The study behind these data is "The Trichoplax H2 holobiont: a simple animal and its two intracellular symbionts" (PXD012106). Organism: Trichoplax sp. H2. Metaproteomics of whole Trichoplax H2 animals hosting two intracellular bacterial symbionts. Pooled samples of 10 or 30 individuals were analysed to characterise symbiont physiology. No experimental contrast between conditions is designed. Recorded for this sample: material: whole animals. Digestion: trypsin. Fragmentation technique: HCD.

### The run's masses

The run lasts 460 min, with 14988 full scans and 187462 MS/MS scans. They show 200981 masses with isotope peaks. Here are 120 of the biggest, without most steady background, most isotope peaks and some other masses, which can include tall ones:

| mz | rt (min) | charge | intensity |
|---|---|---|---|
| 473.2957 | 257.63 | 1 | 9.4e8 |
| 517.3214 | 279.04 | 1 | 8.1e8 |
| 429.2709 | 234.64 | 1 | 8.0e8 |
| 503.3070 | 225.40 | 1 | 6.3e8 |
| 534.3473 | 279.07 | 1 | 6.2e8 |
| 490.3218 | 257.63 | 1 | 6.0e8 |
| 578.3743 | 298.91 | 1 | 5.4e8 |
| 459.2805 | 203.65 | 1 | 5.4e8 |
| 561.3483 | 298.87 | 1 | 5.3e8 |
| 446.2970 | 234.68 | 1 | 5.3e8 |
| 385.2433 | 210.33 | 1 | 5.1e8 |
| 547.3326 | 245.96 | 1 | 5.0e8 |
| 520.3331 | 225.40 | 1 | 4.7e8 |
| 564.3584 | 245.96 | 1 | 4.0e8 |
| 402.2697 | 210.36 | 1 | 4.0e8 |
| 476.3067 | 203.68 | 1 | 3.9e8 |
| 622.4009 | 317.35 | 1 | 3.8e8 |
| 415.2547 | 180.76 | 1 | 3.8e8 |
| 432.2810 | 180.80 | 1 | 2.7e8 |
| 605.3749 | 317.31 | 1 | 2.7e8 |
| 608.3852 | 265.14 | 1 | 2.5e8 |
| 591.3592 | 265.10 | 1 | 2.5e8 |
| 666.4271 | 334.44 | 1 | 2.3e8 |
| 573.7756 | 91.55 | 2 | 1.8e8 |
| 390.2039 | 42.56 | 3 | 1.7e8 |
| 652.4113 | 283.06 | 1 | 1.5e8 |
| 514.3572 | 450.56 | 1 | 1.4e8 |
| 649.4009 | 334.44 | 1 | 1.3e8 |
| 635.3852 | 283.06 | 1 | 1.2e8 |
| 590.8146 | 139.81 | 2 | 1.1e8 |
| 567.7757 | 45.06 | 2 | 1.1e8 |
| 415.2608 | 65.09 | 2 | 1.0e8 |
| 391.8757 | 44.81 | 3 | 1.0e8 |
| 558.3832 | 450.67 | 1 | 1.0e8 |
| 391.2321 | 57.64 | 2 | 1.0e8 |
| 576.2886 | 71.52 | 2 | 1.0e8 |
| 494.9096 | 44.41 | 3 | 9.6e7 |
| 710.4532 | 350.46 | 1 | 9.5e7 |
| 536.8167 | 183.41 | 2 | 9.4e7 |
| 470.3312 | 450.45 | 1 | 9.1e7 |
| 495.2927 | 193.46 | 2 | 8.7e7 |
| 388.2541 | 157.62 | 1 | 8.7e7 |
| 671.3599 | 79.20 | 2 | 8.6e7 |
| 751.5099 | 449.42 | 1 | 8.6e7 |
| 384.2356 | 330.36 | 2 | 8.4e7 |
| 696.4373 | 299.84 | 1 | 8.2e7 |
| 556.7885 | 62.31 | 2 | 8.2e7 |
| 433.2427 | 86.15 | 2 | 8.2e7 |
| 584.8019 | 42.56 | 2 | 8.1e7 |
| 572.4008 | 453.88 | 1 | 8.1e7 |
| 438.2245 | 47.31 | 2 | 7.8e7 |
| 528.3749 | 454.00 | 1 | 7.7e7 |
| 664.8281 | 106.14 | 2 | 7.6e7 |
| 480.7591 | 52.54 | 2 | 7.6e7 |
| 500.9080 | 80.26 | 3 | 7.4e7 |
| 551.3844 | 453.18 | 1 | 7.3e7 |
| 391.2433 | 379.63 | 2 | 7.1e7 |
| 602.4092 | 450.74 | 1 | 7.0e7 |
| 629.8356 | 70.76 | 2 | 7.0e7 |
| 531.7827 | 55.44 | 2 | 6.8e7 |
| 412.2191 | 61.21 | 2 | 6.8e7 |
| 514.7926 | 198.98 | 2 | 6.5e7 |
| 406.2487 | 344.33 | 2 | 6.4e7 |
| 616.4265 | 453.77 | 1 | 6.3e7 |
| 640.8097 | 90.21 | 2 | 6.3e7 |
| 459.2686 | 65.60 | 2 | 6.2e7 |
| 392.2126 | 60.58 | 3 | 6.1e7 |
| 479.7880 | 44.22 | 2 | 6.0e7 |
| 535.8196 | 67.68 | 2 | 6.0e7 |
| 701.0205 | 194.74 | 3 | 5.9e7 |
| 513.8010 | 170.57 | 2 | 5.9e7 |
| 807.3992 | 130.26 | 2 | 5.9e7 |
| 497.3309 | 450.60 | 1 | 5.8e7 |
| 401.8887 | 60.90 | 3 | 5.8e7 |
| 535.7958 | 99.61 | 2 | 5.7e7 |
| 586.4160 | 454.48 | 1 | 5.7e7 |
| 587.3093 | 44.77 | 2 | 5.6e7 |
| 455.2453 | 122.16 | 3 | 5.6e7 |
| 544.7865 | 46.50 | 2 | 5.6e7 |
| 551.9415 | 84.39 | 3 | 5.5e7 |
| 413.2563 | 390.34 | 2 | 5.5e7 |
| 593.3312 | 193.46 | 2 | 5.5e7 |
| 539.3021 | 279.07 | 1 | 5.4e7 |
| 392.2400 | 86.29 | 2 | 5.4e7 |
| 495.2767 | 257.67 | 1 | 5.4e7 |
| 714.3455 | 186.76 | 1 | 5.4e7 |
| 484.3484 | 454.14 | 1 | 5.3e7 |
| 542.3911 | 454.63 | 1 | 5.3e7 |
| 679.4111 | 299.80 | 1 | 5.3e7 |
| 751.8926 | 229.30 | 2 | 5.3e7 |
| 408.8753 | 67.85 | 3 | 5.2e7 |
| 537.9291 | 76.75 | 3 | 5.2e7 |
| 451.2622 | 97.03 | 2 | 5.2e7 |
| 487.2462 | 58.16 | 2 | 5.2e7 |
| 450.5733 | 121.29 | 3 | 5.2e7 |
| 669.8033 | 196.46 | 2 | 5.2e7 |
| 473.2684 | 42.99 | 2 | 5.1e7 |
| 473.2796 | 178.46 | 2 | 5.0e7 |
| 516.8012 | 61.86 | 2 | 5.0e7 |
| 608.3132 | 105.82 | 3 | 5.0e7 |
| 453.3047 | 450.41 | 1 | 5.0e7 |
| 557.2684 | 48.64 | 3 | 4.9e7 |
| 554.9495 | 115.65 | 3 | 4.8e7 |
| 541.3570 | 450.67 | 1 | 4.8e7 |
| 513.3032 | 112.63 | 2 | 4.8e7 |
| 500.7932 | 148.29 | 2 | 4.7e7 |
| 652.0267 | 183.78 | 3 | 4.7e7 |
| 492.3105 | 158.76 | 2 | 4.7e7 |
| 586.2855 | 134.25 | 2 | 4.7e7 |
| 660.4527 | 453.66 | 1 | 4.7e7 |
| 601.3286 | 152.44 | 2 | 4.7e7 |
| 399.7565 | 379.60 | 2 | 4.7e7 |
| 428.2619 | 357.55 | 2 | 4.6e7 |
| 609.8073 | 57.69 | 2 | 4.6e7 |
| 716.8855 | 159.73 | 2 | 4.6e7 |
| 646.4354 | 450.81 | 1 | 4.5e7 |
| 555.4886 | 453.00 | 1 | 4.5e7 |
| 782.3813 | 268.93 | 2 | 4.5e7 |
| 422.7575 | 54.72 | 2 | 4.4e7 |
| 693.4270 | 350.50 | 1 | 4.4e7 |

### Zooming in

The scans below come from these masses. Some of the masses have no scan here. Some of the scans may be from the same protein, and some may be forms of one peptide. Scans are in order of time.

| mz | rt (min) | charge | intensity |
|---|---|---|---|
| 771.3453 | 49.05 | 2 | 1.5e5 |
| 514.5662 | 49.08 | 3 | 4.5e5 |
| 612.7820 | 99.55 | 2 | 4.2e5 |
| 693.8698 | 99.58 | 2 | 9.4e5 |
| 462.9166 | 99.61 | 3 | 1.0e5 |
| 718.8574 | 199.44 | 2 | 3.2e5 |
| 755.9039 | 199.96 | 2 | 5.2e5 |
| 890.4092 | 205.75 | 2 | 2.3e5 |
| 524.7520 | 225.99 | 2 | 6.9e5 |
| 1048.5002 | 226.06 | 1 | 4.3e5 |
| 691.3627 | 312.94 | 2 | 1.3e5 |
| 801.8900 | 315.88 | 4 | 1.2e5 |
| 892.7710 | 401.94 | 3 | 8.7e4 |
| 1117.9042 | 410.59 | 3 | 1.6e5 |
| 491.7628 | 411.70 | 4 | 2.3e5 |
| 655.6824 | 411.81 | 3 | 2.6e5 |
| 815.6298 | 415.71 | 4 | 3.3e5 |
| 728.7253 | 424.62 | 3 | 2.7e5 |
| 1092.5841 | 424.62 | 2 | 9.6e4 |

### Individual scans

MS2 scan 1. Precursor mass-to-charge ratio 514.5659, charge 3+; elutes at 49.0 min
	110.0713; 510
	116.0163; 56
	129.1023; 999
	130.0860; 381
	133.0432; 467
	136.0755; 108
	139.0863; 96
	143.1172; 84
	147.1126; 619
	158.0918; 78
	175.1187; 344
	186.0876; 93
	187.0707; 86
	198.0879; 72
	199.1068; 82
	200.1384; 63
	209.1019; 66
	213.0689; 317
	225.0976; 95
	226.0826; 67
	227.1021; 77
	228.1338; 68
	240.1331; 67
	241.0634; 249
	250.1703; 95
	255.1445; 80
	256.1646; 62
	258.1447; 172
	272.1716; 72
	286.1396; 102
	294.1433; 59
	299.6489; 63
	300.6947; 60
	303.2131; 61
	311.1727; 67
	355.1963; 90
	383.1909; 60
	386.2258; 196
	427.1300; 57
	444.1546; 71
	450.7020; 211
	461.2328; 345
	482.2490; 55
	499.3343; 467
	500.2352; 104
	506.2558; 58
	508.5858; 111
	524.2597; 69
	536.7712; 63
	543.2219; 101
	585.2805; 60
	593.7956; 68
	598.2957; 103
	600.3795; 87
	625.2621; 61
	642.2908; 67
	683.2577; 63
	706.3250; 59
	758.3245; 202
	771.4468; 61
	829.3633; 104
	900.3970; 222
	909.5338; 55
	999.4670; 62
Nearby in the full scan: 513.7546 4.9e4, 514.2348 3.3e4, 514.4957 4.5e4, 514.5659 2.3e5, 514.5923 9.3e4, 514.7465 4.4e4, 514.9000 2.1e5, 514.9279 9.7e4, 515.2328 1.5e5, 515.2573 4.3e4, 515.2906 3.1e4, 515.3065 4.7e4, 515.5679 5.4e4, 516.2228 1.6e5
Explained peaks:
ion	m/z
y1 +K	147.11
y4 +NAE	461.23
y5 +H	598.30
y5²⁺	299.65
y6 +C[Carbamidomethyl]	758.32
y7 +A	829.36
y8 +A	900.40
y8²⁺	450.70
y9 +V	999.47
y9²⁺	500.24
b4	444.15
b5 +V	543.22
b6 +V	642.29
y1-H2O	129.10
y1-NH3	130.09
y2-H2O	258.14
b12-NH3²⁺	625.26
a1	133.04
internal NA-CO	158.09
internal NA	186.09
internal EG	187.07
internal PE-CO	199.11
internal PE	227.10
internal GVV	256.16
internal EGV	286.14
internal PEGV	383.19
H immonium	110.07
First choice: C[Carbamidomethyl]PEGVVAAC[Carbamidomethyl]HNAEK (confidence 99%)

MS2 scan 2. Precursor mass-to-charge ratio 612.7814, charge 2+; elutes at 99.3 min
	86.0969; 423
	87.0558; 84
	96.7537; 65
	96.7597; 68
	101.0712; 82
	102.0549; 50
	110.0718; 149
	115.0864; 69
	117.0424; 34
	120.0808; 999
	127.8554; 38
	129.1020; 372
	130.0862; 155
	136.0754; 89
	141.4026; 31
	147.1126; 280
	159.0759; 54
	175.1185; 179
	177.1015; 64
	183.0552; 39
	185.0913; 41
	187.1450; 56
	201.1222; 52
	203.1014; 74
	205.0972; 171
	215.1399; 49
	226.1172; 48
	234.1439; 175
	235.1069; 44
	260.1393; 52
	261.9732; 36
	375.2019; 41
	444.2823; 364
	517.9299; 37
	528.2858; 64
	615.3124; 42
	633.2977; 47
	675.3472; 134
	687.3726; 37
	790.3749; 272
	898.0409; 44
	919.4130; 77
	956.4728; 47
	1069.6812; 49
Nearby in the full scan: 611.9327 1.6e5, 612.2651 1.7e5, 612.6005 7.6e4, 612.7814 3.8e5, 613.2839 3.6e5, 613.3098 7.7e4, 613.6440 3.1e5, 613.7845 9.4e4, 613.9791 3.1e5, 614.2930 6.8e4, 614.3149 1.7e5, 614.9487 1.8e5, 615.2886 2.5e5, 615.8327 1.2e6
Explained peaks:
ion	m/z
y1 +K	147.11
y2 +S	234.14
y4 +PL	444.28
y6 +C[Carbamidomethyl]A	675.35
y7 +D	790.37
y8 +E	919.41
b2 +FG	205.10
y1-H2O	129.10
y1-NH3	130.09
a2	177.10
internal GT	159.08
internal LS	201.12
L/I immonium	86.10
E immonium	102.05
F immonium	120.08
First choice: FGTEDC[Carbamidomethyl]APLSK (confidence 99%)

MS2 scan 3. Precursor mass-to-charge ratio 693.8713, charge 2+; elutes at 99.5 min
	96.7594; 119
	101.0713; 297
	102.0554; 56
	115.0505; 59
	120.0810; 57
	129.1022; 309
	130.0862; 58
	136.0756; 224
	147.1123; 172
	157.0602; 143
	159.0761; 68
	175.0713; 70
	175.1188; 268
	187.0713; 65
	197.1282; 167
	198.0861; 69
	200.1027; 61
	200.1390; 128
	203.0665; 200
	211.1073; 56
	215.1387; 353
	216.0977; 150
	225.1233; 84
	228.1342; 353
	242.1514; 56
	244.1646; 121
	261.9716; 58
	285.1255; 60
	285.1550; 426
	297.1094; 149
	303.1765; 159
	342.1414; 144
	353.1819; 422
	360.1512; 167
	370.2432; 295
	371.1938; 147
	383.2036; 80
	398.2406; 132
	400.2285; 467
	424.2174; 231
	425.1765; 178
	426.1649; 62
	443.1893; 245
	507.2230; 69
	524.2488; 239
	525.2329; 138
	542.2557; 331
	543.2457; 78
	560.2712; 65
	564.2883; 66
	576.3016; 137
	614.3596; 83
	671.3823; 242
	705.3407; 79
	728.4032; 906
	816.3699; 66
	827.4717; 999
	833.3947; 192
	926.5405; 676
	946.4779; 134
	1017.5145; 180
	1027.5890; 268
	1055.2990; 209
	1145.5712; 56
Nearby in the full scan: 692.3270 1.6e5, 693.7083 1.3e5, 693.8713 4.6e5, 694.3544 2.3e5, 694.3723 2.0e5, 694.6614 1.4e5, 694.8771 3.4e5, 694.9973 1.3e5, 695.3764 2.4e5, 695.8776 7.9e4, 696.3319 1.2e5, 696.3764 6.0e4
Explained peaks:
ion	m/z
y1 +R	175.12
y2 +Q	303.18
y3 +P	400.23
y5 +TL	614.36
y6 +G	671.38
y7 +G	728.40
y8 +V	827.47
y9 +V	926.54
y10 +T	1027.59
b4	360.15
b6 +TV	560.27
y3-NH3	383.20
b4-H2O	342.14
b5-H2O	443.19
b6-H2O	542.26
b6-NH3	543.25
internal GG	115.05
internal GT	159.08
internal TL-H2O	197.13
internal NT-H2O	198.09
internal TL	215.14
internal NT	216.10
Q immonium	101.07
First choice: GSNTTVVGGTLPQR (confidence 99%)
Likely interfering peptide: EIQALQESNVEK, 2+, precursor 694.36. Ions: y1 147.11, b3 371.19, y5 576.30, y6 705.34, y7 833.39, y8 946.48, y9 1017.51, y10 1145.57

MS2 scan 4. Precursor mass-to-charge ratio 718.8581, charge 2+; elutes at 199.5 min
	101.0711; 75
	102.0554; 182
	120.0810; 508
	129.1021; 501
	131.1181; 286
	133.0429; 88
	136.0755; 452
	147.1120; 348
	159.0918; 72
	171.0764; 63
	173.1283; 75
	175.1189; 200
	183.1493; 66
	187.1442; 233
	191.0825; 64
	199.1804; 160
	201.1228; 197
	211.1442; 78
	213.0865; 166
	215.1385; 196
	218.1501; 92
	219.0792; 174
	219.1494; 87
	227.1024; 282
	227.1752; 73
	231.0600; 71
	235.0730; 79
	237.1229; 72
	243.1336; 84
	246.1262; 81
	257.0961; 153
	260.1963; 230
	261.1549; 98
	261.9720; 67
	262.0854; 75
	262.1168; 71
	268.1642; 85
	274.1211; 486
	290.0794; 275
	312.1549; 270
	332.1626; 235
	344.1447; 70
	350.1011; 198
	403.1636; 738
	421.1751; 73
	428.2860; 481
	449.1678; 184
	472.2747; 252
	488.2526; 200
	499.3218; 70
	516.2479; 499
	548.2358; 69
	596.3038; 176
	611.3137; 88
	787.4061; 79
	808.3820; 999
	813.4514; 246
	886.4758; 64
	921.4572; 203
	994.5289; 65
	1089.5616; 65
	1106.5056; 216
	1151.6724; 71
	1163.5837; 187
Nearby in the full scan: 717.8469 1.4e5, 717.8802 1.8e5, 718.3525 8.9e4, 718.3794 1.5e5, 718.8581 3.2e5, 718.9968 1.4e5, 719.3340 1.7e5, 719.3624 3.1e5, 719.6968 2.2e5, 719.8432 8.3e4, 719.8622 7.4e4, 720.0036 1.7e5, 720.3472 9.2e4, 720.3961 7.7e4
Explained peaks:
ion	m/z
y1 +K	147.11
y5	596.30
y7 +PD	808.38
y8 +I	921.46
y10 +EL	1163.58
b2 +IC[Carbamidomethyl]	274.12
b3 +E	403.16
b4 +L	516.25
y1-H2O	129.10
b5-H2O	611.31
a2	246.13
a4	488.25
E immonium	102.06
F immonium	120.08
C(cam) immonium	133.04
First choice: IC[Carbamidomethyl]ELIPDNTFSK (confidence 99%)

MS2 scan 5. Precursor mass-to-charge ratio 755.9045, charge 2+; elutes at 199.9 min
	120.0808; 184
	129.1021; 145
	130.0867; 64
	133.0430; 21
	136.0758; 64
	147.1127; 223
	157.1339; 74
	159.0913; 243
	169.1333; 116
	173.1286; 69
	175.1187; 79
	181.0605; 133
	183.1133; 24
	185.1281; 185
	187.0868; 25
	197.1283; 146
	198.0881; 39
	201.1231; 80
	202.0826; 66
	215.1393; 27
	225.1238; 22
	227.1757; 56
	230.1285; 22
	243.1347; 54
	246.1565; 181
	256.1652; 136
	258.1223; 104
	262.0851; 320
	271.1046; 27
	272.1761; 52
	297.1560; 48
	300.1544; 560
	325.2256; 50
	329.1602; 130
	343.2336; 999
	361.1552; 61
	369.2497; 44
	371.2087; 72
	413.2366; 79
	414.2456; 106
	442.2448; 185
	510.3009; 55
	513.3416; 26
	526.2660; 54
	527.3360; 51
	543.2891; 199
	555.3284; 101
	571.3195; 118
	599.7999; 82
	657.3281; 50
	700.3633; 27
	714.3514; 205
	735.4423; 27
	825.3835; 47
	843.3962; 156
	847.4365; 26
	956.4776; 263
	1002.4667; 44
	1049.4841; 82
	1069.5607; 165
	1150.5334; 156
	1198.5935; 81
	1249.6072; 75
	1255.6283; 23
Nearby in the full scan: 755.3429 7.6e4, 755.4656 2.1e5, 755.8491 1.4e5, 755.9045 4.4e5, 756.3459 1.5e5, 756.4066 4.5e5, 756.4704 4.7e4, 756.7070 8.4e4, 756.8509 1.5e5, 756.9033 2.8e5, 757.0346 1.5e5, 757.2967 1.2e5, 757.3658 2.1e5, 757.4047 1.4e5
Explained peaks:
ion	m/z
y1 +K	147.11
y5	543.29
y6 +N	657.33
y7 +G	714.35
y8 +E	843.40
y9 +L	956.48
y10 +L	1069.56
b2 +IA	185.13
b3 +A	256.17
b4 +W	442.24
b5 +L	555.33
y1-H2O	129.10
y1-NH3	130.09
y2-NH3	201.12
y5-NH3	526.27
y8-H2O	825.38
a2	157.13
a5	527.34
internal LEG	300.15
internal AAW	329.16
internal AWL	371.21
internal LLEG	413.24
W immonium	159.09
First choice: IAAWLLEGNPNNAK (confidence 99%)

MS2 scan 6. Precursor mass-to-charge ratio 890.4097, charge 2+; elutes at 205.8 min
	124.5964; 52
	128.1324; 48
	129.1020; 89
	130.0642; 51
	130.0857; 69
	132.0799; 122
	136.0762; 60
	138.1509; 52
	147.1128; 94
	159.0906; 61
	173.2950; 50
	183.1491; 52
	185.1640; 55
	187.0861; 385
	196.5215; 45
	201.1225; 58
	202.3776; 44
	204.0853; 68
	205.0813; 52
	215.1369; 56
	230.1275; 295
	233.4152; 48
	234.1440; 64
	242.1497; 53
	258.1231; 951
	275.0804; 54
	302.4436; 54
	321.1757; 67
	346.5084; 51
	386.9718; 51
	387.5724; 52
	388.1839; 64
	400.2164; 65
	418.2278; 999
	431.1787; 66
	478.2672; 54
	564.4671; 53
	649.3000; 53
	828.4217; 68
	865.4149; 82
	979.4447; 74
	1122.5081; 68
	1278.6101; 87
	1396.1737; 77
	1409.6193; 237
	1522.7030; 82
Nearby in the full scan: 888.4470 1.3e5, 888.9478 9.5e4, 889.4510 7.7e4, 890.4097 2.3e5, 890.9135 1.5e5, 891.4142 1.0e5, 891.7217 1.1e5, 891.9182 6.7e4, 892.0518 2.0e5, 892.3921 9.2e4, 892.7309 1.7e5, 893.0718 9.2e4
Explained peaks:
ion	m/z
y1 +K	147.11
y2 +S	234.14
y3 +S	321.18
y4 +P	418.23
y9	979.44
y13	1409.62
y14 +L	1522.70
b2 +AW	258.12
y1-H2O	129.10
y1-NH3	130.09
y4-H2O	400.22
a2	230.13
internal SL	201.12
internal LDSD	431.18
W immonium	159.09
First choice: AWLDSDLNSC[Carbamidomethyl]SLPSSK (confidence 90%)

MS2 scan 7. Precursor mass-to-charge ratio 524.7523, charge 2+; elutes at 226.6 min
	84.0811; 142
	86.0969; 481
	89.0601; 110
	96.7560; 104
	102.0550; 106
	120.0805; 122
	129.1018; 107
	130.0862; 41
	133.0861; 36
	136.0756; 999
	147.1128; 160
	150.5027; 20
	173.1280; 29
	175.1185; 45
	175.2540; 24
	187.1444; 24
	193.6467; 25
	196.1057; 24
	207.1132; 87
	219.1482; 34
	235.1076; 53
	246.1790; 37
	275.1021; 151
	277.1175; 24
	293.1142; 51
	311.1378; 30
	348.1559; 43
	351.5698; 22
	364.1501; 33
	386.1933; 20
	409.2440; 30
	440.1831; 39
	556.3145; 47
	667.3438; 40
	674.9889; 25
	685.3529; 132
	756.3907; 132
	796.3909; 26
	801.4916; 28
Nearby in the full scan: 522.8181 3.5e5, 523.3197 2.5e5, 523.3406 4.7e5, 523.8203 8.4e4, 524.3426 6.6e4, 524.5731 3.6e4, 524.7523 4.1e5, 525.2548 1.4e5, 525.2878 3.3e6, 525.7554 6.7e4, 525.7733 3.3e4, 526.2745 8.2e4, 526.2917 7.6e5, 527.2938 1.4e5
Explained peaks:
ion	m/z
y1 +K	147.11
y2 +V	246.18
y3 +Y	409.24
y4 +F	556.31
y5 +E	685.35
y6 +A	756.39
b2 +[Acetyl]-SY	293.11
b3 +A	364.15
y1-H2O	129.10
y1-NH3	130.09
y5-H2O	667.34
b2-H2O	275.10
a1	102.06
internal YA-CO	207.11
internal YA	235.11
internal EF	277.12
internal FY	311.14
internal AEF	348.16
internal EFY	440.18
K-NH3 immonium	84.08
F immonium	120.08
Y immonium	136.08
First choice: [Acetyl]-SYAEFYVK (confidence 99%)

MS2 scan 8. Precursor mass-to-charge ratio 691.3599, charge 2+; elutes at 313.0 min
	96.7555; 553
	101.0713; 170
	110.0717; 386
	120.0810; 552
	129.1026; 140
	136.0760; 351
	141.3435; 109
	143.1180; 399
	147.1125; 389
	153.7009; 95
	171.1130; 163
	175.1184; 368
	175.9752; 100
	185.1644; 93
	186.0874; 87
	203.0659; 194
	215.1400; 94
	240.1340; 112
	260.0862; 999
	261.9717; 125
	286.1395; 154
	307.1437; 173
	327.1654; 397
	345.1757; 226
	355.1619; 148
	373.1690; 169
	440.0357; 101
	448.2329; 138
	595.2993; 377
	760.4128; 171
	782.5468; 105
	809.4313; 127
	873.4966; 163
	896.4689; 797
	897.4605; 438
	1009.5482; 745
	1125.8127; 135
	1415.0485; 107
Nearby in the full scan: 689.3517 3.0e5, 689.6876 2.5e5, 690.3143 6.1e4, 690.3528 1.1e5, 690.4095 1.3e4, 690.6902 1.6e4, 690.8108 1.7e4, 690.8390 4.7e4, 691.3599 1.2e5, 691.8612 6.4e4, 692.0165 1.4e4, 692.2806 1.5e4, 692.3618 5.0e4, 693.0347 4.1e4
Explained peaks:
ion	m/z
y1 +R	175.12
y3 +LC[Carbamidomethyl]	448.23
y4 +F	595.30
y6 +TL	809.43
y7 +S	896.47
y8 +L	1009.55
b2 +SD	203.07
b3 +G	260.09
b4 +L	373.17
b4-H2O	355.16
a4	345.18
internal GL-CO	143.12
internal GL	171.11
internal TL	215.14
internal DGL	286.14
F immonium	120.08
First choice: SDGLLSTLFLC[Carbamidomethyl]R (confidence 98%)

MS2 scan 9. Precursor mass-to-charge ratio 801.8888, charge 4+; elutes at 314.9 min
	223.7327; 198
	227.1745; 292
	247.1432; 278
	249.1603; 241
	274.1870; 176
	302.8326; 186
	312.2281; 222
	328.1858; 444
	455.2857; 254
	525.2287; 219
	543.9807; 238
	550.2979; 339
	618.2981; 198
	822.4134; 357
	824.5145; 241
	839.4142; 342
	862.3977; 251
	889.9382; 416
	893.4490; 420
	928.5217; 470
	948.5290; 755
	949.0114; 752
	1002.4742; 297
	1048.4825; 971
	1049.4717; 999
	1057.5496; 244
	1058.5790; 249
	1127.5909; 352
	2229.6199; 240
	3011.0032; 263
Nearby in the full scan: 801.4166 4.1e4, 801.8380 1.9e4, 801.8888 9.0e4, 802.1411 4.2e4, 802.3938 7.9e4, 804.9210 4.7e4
Explained peaks: none made
First choice: no confident match

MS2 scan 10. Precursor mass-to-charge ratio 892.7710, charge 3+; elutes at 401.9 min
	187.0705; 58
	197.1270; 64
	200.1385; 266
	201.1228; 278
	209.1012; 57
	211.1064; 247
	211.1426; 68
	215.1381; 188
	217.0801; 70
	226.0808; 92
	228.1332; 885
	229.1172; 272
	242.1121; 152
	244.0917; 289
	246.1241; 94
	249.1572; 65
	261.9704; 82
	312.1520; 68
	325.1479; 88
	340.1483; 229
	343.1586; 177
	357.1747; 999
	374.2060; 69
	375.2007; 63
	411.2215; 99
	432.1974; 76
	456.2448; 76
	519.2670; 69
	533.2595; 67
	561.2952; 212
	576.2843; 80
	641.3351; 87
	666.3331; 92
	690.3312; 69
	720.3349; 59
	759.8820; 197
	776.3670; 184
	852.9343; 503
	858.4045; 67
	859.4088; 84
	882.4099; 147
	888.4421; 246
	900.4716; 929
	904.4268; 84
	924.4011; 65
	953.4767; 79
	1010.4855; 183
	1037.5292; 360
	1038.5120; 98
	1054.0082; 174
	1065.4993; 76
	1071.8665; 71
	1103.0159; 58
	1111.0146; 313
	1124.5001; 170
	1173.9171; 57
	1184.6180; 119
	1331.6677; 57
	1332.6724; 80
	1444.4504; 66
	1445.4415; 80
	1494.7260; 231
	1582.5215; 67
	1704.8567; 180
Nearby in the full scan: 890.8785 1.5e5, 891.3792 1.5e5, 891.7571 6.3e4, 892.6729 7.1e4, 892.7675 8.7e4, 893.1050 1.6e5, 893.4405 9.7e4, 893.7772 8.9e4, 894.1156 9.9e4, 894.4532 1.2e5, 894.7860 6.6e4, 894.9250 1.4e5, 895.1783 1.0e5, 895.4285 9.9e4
Explained peaks:
ion	m/z
y5	561.30
y6 +E	690.33
y8 +PI	900.47
y9 +H	1037.53
y9²⁺	519.27
y11 +FF	1331.67
y11²⁺	666.33
y12 +Y	1494.73
y14 +PI	1704.86
y14²⁺	852.93
y15²⁺ +A	888.44
y17²⁺ +DE	1010.49
y18²⁺ +S	1054.01
y19²⁺ +N	1111.01
b2 +LN	228.13
b3 +E	357.17
b4 +V	456.24
b2-NH3	211.11
b3-NH3	340.15
a2	200.14
internal EG	187.07
internal SI	201.12
internal PI	211.14
internal NE-H2O	226.08
internal EV	229.12
internal NE	244.09
internal NEV-H2O	325.15
internal NEV	343.16
internal PIY	374.21
internal EAPI	411.22
internal FFH	432.20
y11 13C	1332.67
First choice: LNEVNSDEAPIYFFHPIEGSIER (confidence 99%)

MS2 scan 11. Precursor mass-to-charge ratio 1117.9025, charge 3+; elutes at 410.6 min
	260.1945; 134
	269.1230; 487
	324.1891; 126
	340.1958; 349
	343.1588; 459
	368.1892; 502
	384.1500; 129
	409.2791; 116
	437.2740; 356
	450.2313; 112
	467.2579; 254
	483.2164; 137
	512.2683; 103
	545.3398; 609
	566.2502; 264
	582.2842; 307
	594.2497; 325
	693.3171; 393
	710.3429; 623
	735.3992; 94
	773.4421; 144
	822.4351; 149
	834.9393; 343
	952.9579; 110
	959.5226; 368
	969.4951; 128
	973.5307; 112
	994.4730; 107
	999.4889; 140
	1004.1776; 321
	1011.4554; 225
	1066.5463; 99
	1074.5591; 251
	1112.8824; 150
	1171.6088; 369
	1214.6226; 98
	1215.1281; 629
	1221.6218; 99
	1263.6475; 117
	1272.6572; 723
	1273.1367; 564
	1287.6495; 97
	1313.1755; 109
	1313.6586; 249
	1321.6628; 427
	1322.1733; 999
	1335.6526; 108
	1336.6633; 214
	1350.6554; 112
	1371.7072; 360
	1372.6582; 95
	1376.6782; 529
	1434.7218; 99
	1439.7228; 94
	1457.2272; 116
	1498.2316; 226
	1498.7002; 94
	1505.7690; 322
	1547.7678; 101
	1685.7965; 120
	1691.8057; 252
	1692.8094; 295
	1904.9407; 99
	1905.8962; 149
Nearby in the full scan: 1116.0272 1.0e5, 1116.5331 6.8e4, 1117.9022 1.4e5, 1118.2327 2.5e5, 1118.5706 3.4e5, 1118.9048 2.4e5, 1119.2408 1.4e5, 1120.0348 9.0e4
Explained peaks:
ion	m/z
y4	545.34
y6 +LD	773.44
y7 +W	959.52
y8 +D	1074.56
y10 +NF	1335.65
y13 +NNQ	1691.81
y15 +NV	1904.94
y15²⁺	952.96
y20²⁺	1214.62
y22²⁺ +VD	1321.66
b3 +LND	343.16
b7	710.34
b10 +VDS	1011.46
b12 +PI	1221.62
y21-NH3²⁺	1263.65
y22-NH3²⁺	1313.18
b6-NH3	594.25
b7-NH3	693.32
internal PGN	269.12
internal PGNV	368.19
internal NDPG	384.15
internal PGNVV	467.26
internal PGNVVD	582.28
y22²⁺ 13C	1322.17
y13 13C	1692.81
First choice: LNDPGNVVDSPIILNVNNQNFDWLDELKR (confidence 90%)

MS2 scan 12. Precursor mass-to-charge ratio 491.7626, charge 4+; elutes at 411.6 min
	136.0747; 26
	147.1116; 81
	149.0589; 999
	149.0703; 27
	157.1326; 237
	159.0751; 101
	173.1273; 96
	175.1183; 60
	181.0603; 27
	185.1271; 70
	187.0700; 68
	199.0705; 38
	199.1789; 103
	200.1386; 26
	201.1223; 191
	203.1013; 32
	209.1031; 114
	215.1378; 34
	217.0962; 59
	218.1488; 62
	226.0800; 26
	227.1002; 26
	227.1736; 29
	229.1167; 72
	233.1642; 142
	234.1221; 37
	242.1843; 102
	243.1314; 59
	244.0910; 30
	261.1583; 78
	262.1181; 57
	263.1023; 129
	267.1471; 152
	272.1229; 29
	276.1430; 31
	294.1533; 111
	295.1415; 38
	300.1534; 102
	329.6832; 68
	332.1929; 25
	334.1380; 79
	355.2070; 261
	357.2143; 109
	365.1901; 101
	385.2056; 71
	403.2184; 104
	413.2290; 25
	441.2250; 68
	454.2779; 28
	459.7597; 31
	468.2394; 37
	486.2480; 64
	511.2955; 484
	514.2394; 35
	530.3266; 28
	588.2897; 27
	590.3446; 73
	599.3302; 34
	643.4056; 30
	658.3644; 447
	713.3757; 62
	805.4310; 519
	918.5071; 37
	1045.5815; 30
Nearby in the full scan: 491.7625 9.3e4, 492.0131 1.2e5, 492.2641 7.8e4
Explained peaks:
ion	m/z
y1 +K	147.11
y2 +A	218.15
y3 +H	355.21
y4 +V	454.28
y5 +G	511.30
y6 +F	658.36
y6²⁺	329.68
y7 +F	805.43
y7²⁺	403.22
y8 +I	918.51
y8²⁺	459.76
b2 +LK	242.18
b3 +D	357.21
b5 +IE	599.33
b6 +N	713.38
y2-H2O	200.14
y2-NH3	201.12
internal GVH	294.15
internal DAI	300.15
internal AIF	332.19
internal FDA	334.14
internal GVHA	365.19
First choice: LKDIENFDAIFFGVHAK (confidence 99%)

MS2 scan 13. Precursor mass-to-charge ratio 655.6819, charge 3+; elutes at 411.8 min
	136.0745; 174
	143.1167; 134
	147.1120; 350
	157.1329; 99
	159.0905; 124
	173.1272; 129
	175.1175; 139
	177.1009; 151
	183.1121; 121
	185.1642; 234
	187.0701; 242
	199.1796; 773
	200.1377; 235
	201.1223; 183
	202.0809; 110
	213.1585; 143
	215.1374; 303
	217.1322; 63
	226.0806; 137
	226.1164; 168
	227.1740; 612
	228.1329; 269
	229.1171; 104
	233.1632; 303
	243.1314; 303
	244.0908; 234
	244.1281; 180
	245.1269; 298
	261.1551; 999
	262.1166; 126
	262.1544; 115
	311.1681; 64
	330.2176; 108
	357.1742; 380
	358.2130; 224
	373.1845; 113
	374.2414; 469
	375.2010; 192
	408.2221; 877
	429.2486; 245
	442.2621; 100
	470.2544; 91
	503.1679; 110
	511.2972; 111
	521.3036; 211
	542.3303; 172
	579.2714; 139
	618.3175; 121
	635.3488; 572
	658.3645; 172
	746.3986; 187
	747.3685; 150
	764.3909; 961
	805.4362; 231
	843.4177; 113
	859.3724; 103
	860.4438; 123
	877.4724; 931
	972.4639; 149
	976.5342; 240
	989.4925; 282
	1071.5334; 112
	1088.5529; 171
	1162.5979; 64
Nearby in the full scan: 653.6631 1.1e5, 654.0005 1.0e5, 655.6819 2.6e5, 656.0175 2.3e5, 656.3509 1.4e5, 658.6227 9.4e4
Explained peaks:
ion	m/z
y1 +K	147.11
y5	511.30
y6 +F	658.36
y7 +F	805.44
b7	860.44
y2-H2O	200.14
y2-NH3	201.12
b7-NH3	843.42
b13-NH3²⁺	747.37
First choice: LKDIENFDAIFFGVHAK isolated at M+1 (confidence 80%)

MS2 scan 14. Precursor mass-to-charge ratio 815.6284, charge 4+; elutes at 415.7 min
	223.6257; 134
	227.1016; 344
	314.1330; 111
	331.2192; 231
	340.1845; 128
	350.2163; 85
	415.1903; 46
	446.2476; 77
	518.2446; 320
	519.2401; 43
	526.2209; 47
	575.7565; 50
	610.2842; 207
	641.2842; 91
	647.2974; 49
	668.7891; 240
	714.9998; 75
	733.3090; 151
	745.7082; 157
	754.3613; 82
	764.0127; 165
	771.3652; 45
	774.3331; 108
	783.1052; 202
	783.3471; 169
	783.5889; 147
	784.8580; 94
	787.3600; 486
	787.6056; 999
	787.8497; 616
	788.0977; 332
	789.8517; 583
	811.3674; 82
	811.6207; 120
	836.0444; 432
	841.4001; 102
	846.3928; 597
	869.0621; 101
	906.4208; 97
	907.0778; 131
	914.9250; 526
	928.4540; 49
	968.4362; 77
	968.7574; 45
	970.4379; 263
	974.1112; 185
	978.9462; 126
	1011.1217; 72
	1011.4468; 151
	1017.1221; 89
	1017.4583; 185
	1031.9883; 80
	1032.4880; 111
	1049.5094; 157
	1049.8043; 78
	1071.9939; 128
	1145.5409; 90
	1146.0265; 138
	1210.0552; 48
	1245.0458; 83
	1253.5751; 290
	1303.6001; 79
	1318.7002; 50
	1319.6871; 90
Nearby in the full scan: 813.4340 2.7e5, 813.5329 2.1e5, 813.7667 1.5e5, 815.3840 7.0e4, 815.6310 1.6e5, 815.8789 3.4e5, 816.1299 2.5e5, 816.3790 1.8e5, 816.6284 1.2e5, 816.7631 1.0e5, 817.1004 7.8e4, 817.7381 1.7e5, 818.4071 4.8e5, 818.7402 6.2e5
Explained peaks:
ion	m/z
y2 +RR	331.22
y3 +D	446.25
y3²⁺	223.63
y8²⁺	518.24
y9²⁺ +D	575.76
y11²⁺ +GE	668.79
y12²⁺ +E	733.31
y13²⁺ +I	789.85
y14²⁺ +L	846.39
y15²⁺ +H	914.93
y15³⁺	610.28
y16²⁺ +Q	978.95
y17²⁺ +W	1071.99
y17³⁺	715.00
y18²⁺ +F	1145.54
y18³⁺	764.01
y19²⁺ +E	1210.06
y20²⁺ +S	1253.58
y20³⁺	836.04
y21³⁺ +V	869.06
y22³⁺ +N	907.08
y24³⁺ +SN	974.11
y25³⁺ +E	1017.12
b3 +LPE	340.18
b7	754.36
b8 +S	841.40
b9 +E	970.44
b11 +FW	1303.60
b13²⁺ +QH	784.86
y6-NH3	774.33
y8-H2O	1017.46
y15-NH3²⁺	906.42
y20-NH3²⁺	1245.05
precursor-NH3⁴⁺	811.37
internal PE	227.10
internal PES	314.13
internal SNNV	415.19
internal PESNNV	641.28
precursor-NH3⁴⁺ 13C	811.62
First choice: LPESNNVSEFWQHLIEGEDMITEDDRR (confidence 99%)

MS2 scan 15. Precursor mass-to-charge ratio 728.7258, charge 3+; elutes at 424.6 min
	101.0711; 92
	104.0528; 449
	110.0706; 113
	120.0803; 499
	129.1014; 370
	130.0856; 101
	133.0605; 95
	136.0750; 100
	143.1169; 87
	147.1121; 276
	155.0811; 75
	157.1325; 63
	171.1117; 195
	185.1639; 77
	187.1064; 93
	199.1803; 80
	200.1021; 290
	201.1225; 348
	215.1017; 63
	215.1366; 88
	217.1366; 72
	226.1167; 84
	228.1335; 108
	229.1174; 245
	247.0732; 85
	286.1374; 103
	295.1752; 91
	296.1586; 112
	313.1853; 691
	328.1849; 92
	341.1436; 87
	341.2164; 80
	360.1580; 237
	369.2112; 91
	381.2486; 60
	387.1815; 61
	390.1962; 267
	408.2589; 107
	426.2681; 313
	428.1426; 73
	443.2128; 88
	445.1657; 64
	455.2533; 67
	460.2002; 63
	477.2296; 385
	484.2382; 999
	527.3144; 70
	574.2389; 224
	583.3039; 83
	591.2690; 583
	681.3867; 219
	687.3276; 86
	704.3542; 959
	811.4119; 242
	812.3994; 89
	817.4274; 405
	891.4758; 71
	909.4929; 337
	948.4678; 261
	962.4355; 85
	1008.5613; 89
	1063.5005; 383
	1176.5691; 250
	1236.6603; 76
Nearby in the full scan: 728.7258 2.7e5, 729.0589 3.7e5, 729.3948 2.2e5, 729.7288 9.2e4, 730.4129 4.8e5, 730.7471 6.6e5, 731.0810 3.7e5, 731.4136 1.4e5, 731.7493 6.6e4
Explained peaks:
ion	m/z
y1 +K	147.11
y3 +NE	390.20
y4 +S	477.23
y5 +N	591.27
y6 +L	704.35
y7 +L	817.43
y8 +M	948.47
y9 +D	1063.50
y10 +L	1176.57
b2 +QA	200.10
b3 +L	313.19
b4 +L	426.27
b7 +PTG	681.39
b9 +LD	909.49
b10 +V	1008.56
b12 +LD	1236.66
y1-H2O	129.10
y1-NH3	130.09
y4-NH3	460.20
y5-NH3	574.24
y6-NH3	687.33
b3-H2O	295.18
b3-NH3	296.16
b4-H2O	408.26
b9-H2O	891.48
a1	101.07
internal GL-CO	143.12
internal GL	171.11
internal DV-CO	187.11
internal LD-CO	201.12
internal DV	215.10
internal LN	228.13
internal LD	229.12
internal DM	247.07
internal GLD	286.14
internal LDV	328.18
internal LLN	341.22
internal LDM	360.16
internal LPTG	369.21
internal TGLD	387.18
internal DVLD	443.21
internal NSNE	445.17
internal PTGLD	484.24
internal PTGLDV	583.30
M immonium	104.05
First choice: QALLPTGLDVLDMLLNSNEK (confidence 99%)

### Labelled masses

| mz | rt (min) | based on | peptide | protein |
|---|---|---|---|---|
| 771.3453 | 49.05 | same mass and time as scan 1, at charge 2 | C[Carbamidomethyl]PEGVVAAC[Carbamidomethyl]HNAEK | Fatty acid synthase (B3SDM5) |
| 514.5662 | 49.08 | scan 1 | C[Carbamidomethyl]PEGVVAAC[Carbamidomethyl]HNAEK | Fatty acid synthase (B3SDM5) |
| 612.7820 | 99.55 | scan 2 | FGTEDC[Carbamidomethyl]APLSK | Fatty acid synthase (B3SDM5) |
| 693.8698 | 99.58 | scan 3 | GSNTTVVGGTLPQR | Fatty acid synthase (B3SDM5) |
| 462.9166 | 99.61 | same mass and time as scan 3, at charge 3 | GSNTTVVGGTLPQR | Fatty acid synthase (B3SDM5) |
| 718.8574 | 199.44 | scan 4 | IC[Carbamidomethyl]ELIPDNTFSK | Fatty acid synthase (B3SDM5) |
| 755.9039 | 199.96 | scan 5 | IAAWLLEGNPNNAK | Peroxisomal membrane protein 11B (B3RS09) |
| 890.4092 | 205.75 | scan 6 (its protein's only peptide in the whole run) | AWLDSDLNSC[Carbamidomethyl]SLPSSK | FZ domain-containing protein (B3RSV0) (rests on one peptide) |
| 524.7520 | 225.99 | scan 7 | [Acetyl]-SYAEFYVK | Peroxisomal membrane protein 11B (B3RS09) |
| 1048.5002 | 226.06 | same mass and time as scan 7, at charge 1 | [Acetyl]-SYAEFYVK | Peroxisomal membrane protein 11B (B3RS09) |
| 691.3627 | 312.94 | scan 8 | SDGLLSTLFLC[Carbamidomethyl]R | Fatty acid synthase (B3SDM5) |
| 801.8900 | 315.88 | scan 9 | unassigned | - |
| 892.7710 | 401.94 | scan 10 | LNEVNSDEAPIYFFHPIEGSIER | Fatty acid synthase (B3SDM5) |
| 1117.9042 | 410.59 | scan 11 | LNDPGNVVDSPIILNVNNQNFDWLDELKR | Fatty acid synthase (B3SDM5) |
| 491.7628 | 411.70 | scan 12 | LKDIENFDAIFFGVHAK | Fatty acid synthase (B3SDM5) |
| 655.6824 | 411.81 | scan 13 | LKDIENFDAIFFGVHAK isolated at M+1 (uncertain) | Fatty acid synthase (B3SDM5), if the peptide is right |
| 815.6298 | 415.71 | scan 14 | LPESNNVSEFWQHLIEGEDMITEDDRR | Fatty acid synthase (B3SDM5) |
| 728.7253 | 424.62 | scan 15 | QALLPTGLDVLDMLLNSNEK | Fatty acid synthase (B3SDM5) |
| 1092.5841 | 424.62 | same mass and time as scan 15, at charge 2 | QALLPTGLDVLDMLLNSNEK | Fatty acid synthase (B3SDM5) |

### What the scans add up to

- Scans 1, 2, 3, 4, 8, 10, 11, 12, 14 and 15: 10 peptides of Fatty acid synthase (TRIADDRAFT_34034, B3SDM5, Trichoplax adhaerens). These scans cover residues 17-43, 58-74, 534-553, 643-656, 984-994, 1207-1218, 1422-1462, 2100-2113 and 2262-2284 of its 2531 residues. Scan 13 may belong here too.
- Scans 5 and 7: 2 peptides of Peroxisomal membrane protein 11B (TRIADDRAFT_63752, B3RS09, Trichoplax adhaerens). These scans cover residues 2-9 and 30-43 of its 231 residues.